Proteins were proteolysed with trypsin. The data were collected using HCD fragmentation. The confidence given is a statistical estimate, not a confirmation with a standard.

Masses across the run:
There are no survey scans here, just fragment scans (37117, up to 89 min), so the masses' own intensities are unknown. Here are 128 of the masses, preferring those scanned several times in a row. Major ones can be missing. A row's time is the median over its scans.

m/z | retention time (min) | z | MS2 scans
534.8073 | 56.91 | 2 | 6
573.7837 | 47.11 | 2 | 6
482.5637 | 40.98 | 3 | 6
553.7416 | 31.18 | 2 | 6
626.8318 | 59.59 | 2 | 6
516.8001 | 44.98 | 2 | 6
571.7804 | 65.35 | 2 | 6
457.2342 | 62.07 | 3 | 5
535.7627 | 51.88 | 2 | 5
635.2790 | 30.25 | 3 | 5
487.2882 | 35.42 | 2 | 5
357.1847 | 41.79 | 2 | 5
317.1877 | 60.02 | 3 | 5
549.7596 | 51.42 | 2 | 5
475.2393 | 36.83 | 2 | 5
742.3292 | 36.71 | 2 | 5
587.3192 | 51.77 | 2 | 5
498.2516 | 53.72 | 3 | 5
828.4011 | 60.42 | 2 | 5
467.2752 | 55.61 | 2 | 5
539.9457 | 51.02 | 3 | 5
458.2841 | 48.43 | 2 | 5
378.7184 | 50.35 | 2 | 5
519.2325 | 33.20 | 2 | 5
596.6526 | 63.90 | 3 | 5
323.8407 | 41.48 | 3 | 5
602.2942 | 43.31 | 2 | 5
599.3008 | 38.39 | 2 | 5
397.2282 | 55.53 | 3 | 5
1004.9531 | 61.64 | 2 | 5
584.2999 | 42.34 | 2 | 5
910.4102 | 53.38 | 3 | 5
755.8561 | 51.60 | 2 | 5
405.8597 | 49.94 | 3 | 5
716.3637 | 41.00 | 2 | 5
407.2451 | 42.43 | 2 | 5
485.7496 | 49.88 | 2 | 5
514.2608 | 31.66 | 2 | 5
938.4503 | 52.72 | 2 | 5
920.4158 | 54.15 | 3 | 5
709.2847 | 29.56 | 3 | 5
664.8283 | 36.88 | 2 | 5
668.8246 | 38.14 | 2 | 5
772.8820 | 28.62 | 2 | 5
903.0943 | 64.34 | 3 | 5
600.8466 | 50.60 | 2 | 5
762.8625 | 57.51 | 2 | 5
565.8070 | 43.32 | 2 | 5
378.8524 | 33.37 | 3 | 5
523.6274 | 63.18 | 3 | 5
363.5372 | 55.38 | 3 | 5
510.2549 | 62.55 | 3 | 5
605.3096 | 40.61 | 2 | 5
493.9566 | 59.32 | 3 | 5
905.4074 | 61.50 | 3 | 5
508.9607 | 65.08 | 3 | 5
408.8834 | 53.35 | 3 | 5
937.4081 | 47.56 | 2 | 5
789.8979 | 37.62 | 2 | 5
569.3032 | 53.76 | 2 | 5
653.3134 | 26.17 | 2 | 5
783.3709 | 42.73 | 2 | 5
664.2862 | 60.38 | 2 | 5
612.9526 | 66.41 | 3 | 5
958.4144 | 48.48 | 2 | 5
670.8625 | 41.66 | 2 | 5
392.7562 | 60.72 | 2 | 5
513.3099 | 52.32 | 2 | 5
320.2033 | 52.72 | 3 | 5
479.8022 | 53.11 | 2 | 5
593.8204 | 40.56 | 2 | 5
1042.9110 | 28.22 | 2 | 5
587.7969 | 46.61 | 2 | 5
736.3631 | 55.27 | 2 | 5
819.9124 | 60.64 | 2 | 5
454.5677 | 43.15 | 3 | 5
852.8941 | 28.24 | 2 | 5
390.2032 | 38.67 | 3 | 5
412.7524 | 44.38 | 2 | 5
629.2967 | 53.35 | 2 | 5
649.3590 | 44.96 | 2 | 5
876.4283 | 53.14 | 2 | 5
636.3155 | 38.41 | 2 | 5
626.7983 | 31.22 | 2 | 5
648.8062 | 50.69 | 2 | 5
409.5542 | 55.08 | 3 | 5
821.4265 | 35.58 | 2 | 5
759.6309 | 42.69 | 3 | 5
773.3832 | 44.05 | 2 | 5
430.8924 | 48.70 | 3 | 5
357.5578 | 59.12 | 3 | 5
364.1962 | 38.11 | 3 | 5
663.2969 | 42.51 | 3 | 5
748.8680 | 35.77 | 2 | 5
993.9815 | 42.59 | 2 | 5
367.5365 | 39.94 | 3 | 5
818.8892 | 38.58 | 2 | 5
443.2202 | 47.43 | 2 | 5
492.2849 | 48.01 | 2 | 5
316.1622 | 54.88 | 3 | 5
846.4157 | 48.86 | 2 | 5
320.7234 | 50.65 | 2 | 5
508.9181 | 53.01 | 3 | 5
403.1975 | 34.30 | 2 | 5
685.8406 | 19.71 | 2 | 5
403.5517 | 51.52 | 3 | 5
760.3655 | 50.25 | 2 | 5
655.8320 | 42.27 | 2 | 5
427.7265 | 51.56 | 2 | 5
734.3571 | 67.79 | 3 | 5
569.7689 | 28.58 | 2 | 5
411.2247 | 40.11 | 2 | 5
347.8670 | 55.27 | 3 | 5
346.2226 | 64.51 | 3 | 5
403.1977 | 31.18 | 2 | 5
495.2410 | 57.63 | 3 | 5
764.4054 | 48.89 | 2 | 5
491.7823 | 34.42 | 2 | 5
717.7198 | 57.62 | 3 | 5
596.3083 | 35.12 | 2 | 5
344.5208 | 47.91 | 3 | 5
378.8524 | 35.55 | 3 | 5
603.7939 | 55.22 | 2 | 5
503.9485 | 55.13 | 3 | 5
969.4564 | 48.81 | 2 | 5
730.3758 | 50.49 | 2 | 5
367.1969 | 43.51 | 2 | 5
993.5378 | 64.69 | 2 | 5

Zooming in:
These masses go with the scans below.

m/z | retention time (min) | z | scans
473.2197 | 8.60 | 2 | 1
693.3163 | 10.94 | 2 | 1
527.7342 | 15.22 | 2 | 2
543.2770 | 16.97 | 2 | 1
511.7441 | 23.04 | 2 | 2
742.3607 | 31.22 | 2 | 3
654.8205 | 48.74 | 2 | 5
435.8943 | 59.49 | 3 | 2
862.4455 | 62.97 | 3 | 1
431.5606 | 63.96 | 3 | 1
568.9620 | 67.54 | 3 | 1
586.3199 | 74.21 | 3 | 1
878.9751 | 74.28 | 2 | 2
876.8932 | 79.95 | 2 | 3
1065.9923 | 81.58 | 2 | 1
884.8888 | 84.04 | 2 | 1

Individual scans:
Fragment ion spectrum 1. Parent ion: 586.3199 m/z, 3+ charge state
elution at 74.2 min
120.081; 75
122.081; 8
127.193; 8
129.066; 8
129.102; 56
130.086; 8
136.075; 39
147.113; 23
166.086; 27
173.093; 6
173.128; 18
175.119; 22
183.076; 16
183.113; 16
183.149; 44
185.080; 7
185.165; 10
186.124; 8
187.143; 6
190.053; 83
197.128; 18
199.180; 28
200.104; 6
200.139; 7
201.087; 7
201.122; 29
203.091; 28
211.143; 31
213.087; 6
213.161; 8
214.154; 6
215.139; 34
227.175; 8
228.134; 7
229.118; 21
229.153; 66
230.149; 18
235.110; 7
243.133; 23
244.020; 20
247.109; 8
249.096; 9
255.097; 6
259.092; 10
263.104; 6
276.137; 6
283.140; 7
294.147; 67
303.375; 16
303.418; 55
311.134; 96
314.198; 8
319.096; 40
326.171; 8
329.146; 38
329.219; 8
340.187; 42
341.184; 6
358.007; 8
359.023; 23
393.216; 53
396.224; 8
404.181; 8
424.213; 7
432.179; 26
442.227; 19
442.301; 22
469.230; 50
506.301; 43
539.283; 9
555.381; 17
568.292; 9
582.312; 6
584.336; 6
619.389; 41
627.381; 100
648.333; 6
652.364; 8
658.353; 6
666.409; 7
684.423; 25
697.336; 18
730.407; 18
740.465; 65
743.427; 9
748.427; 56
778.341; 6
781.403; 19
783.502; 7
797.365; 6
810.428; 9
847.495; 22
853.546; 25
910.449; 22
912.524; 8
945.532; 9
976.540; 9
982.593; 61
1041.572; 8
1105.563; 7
What each peak is:
147.113	y1 +K
294.147	y2 +M(+15.99)
393.216	y3 +V
506.301	y4 +L
619.389	y5 +L
748.427	y6 +E
847.495	y7 +V
976.540	y8 +E
1105.563	y9 +E
658.353	y11^2 +PL
201.087	b2 +EA
329.146	b3 +Q
442.227	b4 +L
539.283	b5 +P
652.364	b6 +L
781.403	b7 +E
910.449	b8 +E
129.102	y1-18
130.086	y1-17
230.149	y2-64
276.137	y2-18
329.219	y3-64
442.301	y4-64
684.423	y6-64
730.407	y6-18
783.502	y7-64
183.076	b2-18
311.134	b3-18
424.213	b4-18
173.093	a2
340.187	int. PLE
469.230	int. PLEE
697.336	int. PLEEVE
Likeliest peptide: EAQLPLEEVELLVM(+15.99)K (prob. 0.99)

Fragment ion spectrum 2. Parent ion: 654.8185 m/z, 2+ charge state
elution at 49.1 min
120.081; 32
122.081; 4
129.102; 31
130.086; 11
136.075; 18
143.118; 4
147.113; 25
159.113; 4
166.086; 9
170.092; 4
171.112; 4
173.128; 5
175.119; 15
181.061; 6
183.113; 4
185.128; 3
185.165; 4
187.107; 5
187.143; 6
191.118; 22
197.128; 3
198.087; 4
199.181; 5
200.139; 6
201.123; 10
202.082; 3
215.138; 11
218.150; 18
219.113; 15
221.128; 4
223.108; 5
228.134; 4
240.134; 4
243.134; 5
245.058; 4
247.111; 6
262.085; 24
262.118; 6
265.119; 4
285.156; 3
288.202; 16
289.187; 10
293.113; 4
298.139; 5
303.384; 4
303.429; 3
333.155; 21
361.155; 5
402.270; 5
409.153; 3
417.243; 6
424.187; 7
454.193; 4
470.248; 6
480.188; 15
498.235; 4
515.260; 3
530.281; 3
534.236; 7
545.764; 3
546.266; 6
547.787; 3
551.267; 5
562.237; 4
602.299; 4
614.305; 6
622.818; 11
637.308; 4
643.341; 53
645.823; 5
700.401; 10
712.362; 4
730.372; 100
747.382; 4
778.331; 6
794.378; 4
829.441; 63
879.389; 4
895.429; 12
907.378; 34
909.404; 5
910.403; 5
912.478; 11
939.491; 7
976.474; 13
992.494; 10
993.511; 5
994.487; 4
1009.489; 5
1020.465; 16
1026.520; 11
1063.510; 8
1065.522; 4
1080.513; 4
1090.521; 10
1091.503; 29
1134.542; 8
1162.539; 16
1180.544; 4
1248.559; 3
What each peak is:
175.119	y1 +R
288.202	y2 +L
417.243	y3 +E
643.341	y5 +PE
730.372	y6 +S
829.441	y7 +V
976.474	y8 +M(+15.99)
1090.521	y9 +N
545.764	y9^2
219.113	b2 +AF
333.155	b3 +N
480.188	b4 +M(+15.99)
712.362	y6-18
912.478	y8-64
1026.520	y9-64
515.260	b5-64
562.237	b5-17
191.118	a2
622.818	parent-64^2
361.155	int. NM(+15.99)V
409.153	int. FNM(+15.99)
120.081	Imm-F
Likeliest peptide: AFNM(+15.99)VSPEELR (prob. 0.99)

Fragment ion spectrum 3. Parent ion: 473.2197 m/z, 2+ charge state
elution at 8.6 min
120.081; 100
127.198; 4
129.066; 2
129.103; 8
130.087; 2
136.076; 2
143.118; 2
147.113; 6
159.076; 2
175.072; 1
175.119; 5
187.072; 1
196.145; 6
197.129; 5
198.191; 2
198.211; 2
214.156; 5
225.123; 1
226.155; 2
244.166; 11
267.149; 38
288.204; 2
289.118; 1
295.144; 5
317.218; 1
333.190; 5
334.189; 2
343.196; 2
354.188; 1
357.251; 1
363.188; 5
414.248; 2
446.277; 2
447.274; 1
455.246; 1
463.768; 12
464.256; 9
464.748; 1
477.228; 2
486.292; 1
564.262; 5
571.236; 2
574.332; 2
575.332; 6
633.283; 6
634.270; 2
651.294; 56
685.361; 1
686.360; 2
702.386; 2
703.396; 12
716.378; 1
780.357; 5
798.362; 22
What each peak is:
147.113	y1 +K
363.188	y3 +SE
477.228	y4 +N
564.262	y5 +S
651.294	y6 +S
798.362	y7 +F
295.144	b2 +FF
129.103	y1-18
130.087	y1-17
633.283	y6-18
634.270	y6-17
780.357	y7-18
267.149	a2
175.072	int. SS
120.081	Imm-F
Likeliest peptide: FFSSNSEK (prob. 0.99)

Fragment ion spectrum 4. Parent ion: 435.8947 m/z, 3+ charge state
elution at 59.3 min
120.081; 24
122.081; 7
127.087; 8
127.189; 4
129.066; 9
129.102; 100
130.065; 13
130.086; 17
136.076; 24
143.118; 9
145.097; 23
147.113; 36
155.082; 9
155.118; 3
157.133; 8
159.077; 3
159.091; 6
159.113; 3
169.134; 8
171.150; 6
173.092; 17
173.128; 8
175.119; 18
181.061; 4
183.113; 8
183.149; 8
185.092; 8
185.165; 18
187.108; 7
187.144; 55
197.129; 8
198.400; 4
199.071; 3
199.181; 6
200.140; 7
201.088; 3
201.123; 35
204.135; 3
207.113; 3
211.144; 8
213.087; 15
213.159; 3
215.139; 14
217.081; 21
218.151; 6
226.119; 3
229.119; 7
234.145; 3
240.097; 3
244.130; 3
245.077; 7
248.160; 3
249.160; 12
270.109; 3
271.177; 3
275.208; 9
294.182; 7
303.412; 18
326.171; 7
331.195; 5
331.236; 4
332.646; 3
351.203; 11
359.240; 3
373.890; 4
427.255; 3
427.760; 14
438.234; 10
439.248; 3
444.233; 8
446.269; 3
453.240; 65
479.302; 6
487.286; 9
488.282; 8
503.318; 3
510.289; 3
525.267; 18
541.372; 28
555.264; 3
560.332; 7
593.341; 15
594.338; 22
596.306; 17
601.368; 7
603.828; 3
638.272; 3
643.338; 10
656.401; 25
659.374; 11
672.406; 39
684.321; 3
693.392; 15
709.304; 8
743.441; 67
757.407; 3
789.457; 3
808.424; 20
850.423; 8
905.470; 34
What each peak is:
147.113	y1 +K
204.135	y2 +G
351.203	y3 +F
479.302	y4 +K
693.392	y6 +VD
808.424	y7 +D
905.470	y8 +P
453.240	y8^2
173.092	b2 +AT
129.102	y1-18
130.086	y1-17
187.108	y2-17
444.233	y8-18^2
155.082	b2-18
270.109	b3-18
145.097	a2
326.171	int. DLP
120.081	Imm-F
Likeliest peptide: ATDLPDVDKFGK (prob. 0.99)

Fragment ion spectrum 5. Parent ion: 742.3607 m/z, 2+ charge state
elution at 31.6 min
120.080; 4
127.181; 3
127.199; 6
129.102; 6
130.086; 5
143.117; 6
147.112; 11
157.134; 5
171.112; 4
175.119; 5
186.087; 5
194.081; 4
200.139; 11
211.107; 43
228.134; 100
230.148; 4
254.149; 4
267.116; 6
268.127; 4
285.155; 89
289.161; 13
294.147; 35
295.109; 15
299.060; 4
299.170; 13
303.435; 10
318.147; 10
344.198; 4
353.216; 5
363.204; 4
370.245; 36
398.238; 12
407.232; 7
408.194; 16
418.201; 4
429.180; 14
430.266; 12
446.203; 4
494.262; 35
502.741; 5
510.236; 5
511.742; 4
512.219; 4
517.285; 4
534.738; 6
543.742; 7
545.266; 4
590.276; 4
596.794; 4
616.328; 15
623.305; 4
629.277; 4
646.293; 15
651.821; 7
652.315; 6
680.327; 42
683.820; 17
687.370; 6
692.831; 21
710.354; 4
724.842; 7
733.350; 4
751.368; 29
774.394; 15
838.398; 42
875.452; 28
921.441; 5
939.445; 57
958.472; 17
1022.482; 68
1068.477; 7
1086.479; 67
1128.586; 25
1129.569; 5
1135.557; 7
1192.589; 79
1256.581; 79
What each peak is: none made
Likeliest peptide: no confident match

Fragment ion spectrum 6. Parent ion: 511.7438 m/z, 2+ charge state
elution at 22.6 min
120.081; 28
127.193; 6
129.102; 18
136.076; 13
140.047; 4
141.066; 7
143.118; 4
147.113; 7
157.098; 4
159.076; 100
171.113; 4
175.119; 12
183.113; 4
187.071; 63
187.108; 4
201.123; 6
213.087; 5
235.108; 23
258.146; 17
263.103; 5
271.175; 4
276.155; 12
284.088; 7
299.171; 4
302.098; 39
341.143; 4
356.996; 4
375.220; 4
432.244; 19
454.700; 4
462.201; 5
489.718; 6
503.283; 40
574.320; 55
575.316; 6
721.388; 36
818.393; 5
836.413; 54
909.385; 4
What each peak is:
147.113	y1 +K
276.155	y2 +E
375.220	y3 +V
432.244	y4 +G
503.283	y5 +A
574.320	y6 +A
721.388	y7 +F
836.413	y8 +D
187.071	b2 +DA
302.098	b3 +D
129.102	y1-18
258.146	y2-18
284.088	b3-18
159.076	a2
157.098	int. GV
235.108	int. DF-28
263.103	int. DF
299.171	int. AAGV
120.081	Imm-F
Likeliest peptide: DADFAAGVEK (prob. 0.99)

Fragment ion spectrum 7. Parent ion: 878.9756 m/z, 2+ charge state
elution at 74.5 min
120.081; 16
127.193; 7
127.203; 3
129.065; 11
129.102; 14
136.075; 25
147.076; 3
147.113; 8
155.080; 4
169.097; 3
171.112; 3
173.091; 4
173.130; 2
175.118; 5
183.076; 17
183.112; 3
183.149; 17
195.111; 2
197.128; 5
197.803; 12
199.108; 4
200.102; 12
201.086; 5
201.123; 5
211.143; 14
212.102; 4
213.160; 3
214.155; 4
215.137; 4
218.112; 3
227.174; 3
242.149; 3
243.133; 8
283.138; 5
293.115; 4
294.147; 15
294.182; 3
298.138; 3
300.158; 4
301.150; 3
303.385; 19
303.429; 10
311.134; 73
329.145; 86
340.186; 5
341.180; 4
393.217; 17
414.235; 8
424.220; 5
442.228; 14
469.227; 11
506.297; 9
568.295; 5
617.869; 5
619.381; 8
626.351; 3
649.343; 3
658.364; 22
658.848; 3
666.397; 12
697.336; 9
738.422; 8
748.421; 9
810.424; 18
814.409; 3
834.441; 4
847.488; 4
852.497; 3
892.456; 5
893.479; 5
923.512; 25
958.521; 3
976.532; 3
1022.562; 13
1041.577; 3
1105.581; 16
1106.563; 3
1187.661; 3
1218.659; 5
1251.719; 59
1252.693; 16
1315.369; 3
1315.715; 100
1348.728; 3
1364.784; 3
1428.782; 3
The same neutral mass as scan 1, at another charge and at about the same time. Shared peaks include that scan's y3, y4, y5, y6, y7, y8, y9 and y11^2.
What each peak is:
147.113	y1 +K
294.147	y2 +M(+15.99)
393.217	y3 +V
506.297	y4 +L
619.381	y5 +L
748.421	y6 +E
847.488	y7 +V
976.532	y8 +E
1105.581	y9 +E
1218.659	y10 +L
1315.715	y11 +P
658.364	y11^2
1428.782	y12 +L
201.086	b2 +EA
329.145	b3 +Q
442.228	b4 +L
129.102	y1-18
958.521	y8-18
1041.577	y9-64
1251.719	y11-64
183.076	b2-18
311.134	b3-18
424.220	b4-18
173.091	a2
301.150	a3
414.235	a4
183.149	int. LP-28
200.102	int. AQ
211.143	int. LP
213.160	int. LV
214.155	int. QL-28
215.137	int. LE-28
227.174	int. LL
242.149	int. QL
243.133	int. LE
340.186	int. PLE
469.227	int. PLEE
568.295	int. PLEEV
697.336	int. PLEEVE
Likeliest peptide: EAQLPLEEVELLVM(+15.99)K (prob. 0.99)

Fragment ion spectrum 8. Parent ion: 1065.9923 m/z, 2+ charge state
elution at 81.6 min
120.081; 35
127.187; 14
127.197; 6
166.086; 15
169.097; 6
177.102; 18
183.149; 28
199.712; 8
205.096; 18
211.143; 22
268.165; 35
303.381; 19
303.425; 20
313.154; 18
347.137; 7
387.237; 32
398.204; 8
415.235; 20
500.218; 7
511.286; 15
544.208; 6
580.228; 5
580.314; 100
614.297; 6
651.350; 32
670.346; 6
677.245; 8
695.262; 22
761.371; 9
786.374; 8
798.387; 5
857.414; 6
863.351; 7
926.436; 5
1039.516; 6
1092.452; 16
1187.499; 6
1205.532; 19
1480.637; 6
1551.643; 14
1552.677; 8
What each peak is:
166.086	y1 +F
313.154	y2 +F
580.314	y5 +PLG
651.350	y6 +A
798.387	y7 +M(+15.99)
926.436	y9 +GA
1039.516	y10 +I
580.228	b7
695.262	b8 +D
863.351	b10 +PA
1092.452	b12 +TQ
1205.532	b13 +I
1480.637	b16 +GAM(+15.99)
677.245	b8-18
169.097	int. PA
177.102	int. GF-28
183.149	int. PL-28
205.096	int. GF
211.143	int. PL
268.165	int. PLG
347.137	int. GAM(+15.99)A
398.204	int. PATQ
415.235	int. PLGF
511.286	int. PATQI
120.081	Imm-F
Likeliest peptide: GGGSSSFDPATQIGAM(+15.99)APLGFF (prob. 0.90)

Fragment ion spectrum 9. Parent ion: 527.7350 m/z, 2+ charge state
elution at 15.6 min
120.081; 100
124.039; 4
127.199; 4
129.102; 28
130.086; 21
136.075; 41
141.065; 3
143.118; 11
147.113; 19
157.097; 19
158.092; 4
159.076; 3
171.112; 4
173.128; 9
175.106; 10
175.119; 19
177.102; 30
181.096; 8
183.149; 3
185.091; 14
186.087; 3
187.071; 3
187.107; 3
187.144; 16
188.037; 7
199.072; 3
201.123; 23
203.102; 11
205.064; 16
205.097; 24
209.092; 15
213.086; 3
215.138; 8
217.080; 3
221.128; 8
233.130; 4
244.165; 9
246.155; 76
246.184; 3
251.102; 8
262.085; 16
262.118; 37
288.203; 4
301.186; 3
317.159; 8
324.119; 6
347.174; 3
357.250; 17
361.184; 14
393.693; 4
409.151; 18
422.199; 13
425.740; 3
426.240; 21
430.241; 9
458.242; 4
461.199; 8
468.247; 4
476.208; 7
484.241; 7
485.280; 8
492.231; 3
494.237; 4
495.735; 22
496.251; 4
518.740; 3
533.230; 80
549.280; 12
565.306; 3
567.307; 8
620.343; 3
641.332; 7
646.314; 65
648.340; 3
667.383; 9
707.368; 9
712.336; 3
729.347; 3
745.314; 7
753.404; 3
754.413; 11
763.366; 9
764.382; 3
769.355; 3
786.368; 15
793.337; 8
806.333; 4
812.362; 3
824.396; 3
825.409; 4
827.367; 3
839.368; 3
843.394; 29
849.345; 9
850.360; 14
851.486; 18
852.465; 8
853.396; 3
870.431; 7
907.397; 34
What each peak is:
175.119	y1 +R
246.155	y2 +A
361.184	y3 +D
476.208	y4 +D
533.230	y5 +G
646.314	y6 +L
907.397	y9 +GGM(+15.99)
205.097	b2 +FG
262.118	b3 +G
409.151	b4 +M(+15.99)
158.092	y1-17
729.347	y7-64
786.368	y8-64
843.394	y9-64
458.242	b5-64
745.314	b8-64
177.102	a2
495.735	parent-64^2
143.118	int. LG-28
159.076	int. DA-28
171.112	int. LG
187.071	int. DA
205.064	int. GM(+15.99)
262.085	int. GGM(+15.99)
120.081	Imm-F
Likeliest peptide: FGGM(+15.99)LGDDAR (prob. 0.99)

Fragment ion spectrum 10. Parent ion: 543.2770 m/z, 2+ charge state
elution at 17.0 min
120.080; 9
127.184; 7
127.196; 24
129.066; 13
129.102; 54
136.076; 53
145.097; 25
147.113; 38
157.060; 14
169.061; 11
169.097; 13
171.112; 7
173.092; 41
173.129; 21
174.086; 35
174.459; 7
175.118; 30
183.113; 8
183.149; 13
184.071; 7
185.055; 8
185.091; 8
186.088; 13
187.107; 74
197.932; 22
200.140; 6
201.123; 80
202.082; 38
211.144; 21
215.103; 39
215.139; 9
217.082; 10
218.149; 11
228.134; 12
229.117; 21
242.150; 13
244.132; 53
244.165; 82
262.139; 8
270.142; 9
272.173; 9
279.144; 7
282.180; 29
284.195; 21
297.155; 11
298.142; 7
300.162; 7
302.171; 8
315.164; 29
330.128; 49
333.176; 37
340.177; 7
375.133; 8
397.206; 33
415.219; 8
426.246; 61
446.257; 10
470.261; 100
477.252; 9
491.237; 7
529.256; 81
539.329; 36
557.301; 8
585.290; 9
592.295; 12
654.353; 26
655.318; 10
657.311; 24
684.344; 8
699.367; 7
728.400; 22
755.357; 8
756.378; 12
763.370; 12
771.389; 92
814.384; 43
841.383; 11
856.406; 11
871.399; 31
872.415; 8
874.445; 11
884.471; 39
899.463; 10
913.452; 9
What each peak is:
147.113	y1 +K
244.165	y2 +P
470.261	y4 +PE
585.290	y5 +D
771.389	y7 +SV
884.471	y8 +L
202.082	b2 +NS
315.164	b3 +L
129.102	y1-18
477.252	y9-18^2
184.071	b2-18
185.055	b2-17
297.155	b3-18
298.142	b3-17
174.086	a2
415.219	int. LSVD
Likeliest peptide: NSLSVDPEPK (prob. 0.99)

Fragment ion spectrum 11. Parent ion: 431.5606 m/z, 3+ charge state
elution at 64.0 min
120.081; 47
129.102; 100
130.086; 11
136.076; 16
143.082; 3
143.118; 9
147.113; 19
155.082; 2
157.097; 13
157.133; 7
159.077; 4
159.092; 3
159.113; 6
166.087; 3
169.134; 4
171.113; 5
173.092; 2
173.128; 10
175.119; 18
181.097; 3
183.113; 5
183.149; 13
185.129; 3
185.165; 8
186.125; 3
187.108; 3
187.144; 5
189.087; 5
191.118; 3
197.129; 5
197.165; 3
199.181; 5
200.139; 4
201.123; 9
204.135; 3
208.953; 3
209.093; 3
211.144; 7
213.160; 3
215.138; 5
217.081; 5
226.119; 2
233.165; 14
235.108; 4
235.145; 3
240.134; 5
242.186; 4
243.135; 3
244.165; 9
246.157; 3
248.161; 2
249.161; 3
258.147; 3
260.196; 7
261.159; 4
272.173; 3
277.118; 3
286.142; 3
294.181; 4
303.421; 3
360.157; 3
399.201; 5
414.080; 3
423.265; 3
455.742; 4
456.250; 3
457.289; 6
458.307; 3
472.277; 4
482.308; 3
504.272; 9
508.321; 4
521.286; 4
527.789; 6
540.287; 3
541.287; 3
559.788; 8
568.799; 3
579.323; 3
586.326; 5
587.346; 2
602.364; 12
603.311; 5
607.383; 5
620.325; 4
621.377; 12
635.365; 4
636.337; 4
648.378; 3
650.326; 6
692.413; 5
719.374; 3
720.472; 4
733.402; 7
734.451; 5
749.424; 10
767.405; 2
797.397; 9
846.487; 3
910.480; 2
What each peak is:
147.113	y1 +K
521.286	y4 +AM(+15.99)R
650.326	y5 +E
797.397	y6 +F
399.201	y6^2
910.480	y7 +L
455.742	y7^2
504.272	y8^2 +P
568.799	y9^2 +E
157.097	b2 +GV
286.142	b3 +E
130.086	y1-17
457.289	y4-64
586.326	y5-64
733.402	y6-64
846.487	y7-64
559.788	y9-18^2
129.102	a2
258.147	a3
120.081	Imm-F
Likeliest peptide: GVEPLFEAM(+15.99)RK (prob. 0.90)

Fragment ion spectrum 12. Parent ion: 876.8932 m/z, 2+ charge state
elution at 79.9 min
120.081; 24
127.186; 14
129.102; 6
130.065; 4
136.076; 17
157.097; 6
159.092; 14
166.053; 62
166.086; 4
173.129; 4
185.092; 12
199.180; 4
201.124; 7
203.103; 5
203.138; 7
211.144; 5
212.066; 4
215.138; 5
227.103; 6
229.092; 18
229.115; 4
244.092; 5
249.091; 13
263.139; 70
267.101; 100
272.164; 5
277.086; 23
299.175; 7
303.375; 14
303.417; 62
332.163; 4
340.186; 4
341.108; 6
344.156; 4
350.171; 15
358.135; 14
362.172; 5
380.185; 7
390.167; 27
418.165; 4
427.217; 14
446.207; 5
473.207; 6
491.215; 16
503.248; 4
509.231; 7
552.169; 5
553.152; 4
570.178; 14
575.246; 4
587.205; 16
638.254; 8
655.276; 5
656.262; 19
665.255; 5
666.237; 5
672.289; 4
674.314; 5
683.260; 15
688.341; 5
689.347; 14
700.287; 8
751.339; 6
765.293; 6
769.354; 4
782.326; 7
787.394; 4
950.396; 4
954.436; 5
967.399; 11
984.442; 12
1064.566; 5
What each peak is:
166.053	y1 +M(+15.99)
267.101	y2 +T
380.185	y3 +L
509.231	y4 +E
656.262	y5 +M(+15.99)
769.354	y6 +I
954.436	y8 +NA
229.092	b2 +NN
358.135	b3 +E
587.205	b5 +ND
700.287	b6 +I
984.442	b9 +VNA
203.103	y2-64
249.091	y2-18
362.172	y3-18
491.215	y4-18
638.254	y5-18
751.339	y6-18
212.066	b2-17
341.108	b3-17
570.178	b5-17
683.260	b6-17
782.326	b7-17
967.399	b9-17
215.138	int. LT
244.092	int. NE
277.086	int. M(+15.99)E
332.163	int. AIM(+15.99)
390.167	int. IM(+15.99)E
446.207	int. NAIM(+15.99)
Likeliest peptide: NNENDIVNAIM(+15.99)ELTM(+15.99) (prob. 0.99)

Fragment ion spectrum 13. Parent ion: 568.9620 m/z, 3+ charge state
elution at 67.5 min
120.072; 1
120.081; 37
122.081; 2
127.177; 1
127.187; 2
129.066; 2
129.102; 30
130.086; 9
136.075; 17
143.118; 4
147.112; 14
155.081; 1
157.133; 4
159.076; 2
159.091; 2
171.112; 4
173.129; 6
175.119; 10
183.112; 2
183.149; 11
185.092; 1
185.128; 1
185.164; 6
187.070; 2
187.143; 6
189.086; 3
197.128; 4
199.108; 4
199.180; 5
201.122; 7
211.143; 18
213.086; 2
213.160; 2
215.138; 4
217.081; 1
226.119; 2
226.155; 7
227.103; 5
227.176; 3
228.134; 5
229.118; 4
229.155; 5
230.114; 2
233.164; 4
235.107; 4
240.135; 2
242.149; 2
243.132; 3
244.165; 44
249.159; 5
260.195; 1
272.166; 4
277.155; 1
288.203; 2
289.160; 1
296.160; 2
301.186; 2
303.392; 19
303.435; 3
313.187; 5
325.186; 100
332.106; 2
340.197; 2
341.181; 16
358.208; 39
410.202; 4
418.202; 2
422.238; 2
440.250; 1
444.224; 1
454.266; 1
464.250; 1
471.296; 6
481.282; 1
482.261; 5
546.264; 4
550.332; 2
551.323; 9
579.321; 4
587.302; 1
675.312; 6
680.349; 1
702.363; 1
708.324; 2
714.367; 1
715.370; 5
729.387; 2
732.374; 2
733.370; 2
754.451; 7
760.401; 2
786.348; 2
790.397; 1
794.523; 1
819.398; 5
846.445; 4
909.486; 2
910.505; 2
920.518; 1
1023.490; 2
What each peak is:
175.119	y1 +R
289.160	y2 +N
418.202	y3 +E
546.264	y4 +Q
675.312	y5 +E
754.451	b7
786.348	y6-17
211.143	b2-17
325.186	b3-17
120.081	Imm-F
Likeliest peptide: KVNLLADFQEQENR via the M+1 peak (prob. 0.20); alternatively KVNILADFQEQENR via the M+1 peak (prob. 0.20)
The I/L forms fit the peaks equally well.

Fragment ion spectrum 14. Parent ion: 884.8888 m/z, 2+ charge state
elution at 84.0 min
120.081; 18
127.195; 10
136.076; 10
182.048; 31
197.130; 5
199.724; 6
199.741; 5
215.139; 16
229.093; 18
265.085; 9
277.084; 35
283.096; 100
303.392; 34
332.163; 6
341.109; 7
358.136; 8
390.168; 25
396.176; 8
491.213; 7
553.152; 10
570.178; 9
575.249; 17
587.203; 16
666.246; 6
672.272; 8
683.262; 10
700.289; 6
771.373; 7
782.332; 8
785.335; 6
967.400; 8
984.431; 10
Relative to scan 12, this peptide measures about 15.99 Da heavier. The peaks in common include that scan's b2, b3, b5, b6 and b9. Moved by the same mass: scan 12's y1 to 182.048, y2 to 283.096, y3 to 396.176, y6 to 785.335.
What each peak is:
182.048	y1 +M(+31.99)
283.096	y2 +T
396.176	y3 +L
785.335	y6 +IM(+15.99)E
229.093	b2 +NN
358.136	b3 +E
587.203	b5 +ND
700.289	b6 +I
984.431	b9 +VNA
265.085	y2-18
341.109	b3-17
570.178	b5-17
683.262	b6-17
782.332	b7-17
967.400	b9-17
197.130	int. LT-18
215.139	int. LT
277.084	int. M(+15.99)E
332.163	int. AIM(+15.99)
390.168	int. IM(+15.99)E
491.213	int. M(+15.99)ELT
Likeliest peptide: NNENDIVNAIM(+15.99)ELTM(+31.99) (prob. 0.90)

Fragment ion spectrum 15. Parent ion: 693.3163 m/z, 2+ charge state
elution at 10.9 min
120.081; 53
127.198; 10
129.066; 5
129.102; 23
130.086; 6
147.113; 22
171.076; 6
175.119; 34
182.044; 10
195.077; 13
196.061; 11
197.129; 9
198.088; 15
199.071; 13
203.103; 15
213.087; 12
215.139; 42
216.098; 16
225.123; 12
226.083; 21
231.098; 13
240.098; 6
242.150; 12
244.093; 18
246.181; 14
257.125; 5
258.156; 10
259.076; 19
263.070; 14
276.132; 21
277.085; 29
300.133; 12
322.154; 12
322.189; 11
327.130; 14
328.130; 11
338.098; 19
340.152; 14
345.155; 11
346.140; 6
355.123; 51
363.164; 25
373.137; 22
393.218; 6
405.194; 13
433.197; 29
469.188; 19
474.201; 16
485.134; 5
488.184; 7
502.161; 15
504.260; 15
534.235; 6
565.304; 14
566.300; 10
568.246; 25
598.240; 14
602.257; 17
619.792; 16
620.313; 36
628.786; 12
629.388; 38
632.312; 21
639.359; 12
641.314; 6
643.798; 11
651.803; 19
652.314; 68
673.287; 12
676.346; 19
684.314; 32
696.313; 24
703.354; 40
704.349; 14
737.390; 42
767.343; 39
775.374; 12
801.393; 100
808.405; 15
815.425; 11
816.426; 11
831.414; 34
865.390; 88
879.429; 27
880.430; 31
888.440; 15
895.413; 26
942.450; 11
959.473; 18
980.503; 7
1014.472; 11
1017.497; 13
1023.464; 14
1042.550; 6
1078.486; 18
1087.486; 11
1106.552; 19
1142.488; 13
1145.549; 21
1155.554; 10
What each peak is:
175.119	y1 +R
322.154	y2 +M(+15.99)
469.188	y3 +M(+15.99)
696.313	y5 +QV
767.343	y6 +A
895.413	y7 +Q
1023.464	y8 +Q
216.098	b2 +QS
363.164	b3 +F
258.156	y2-64
504.260	y4-64
632.312	y5-64
340.152	y5-17^2
703.354	y6-64
831.414	y7-64
959.473	y8-64
198.088	b2-18
199.071	b2-17
345.155	b3-18
346.140	b3-17
474.201	b4-17
602.257	b5-17
673.287	b6-17
684.314	parent-18^2
120.081	Imm-F
Likeliest peptide: QSFQQAQVM(+15.99)M(+15.99)R (prob. 0.99)

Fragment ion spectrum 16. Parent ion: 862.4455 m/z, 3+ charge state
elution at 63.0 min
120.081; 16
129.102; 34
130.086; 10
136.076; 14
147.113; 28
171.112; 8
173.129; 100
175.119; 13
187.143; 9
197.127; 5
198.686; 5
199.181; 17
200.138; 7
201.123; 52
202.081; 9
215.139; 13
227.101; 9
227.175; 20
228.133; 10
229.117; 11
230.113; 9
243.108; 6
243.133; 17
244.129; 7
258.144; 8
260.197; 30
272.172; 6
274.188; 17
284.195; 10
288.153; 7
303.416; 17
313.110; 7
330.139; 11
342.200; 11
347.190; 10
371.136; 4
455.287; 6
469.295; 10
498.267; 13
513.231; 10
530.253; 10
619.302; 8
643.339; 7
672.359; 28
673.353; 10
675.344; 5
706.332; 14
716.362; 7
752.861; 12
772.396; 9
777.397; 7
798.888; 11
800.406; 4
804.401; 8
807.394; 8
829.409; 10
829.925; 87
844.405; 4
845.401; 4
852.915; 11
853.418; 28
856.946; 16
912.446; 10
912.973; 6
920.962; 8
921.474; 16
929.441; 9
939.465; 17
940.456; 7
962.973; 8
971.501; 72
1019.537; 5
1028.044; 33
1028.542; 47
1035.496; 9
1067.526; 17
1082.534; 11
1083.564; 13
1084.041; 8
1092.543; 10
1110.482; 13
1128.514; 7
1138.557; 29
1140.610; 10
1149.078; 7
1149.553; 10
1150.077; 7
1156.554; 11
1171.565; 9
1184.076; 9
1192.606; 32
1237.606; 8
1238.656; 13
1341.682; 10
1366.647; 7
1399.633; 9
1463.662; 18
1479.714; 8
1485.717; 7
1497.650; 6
What each peak is: none made
Likeliest peptide: not identified

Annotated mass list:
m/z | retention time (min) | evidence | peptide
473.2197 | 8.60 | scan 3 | FFSSNSEK
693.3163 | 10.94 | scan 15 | QSFQQAQVM(+15.99)M(+15.99)R
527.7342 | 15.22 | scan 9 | FGGM(+15.99)LGDDAR
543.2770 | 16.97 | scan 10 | NSLSVDPEPK
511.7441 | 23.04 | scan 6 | DADFAAGVEK
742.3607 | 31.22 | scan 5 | unlabelled
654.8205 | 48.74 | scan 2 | AFNM(+15.99)VSPEELR
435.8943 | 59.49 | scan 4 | ATDLPDVDKFGK
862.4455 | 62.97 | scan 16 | unlabelled
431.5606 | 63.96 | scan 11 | GVEPLFEAM(+15.99)RK
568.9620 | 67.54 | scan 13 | KVNLLADFQEQENR via the M+1 peak (only a guess)
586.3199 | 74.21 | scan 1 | EAQLPLEEVELLVM(+15.99)K
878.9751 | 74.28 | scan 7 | EAQLPLEEVELLVM(+15.99)K
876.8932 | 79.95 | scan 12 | NNENDIVNAIM(+15.99)ELTM(+15.99)
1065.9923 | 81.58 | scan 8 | GGGSSSFDPATQIGAM(+15.99)APLGFF
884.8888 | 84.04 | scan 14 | NNENDIVNAIM(+15.99)ELTM(+31.99)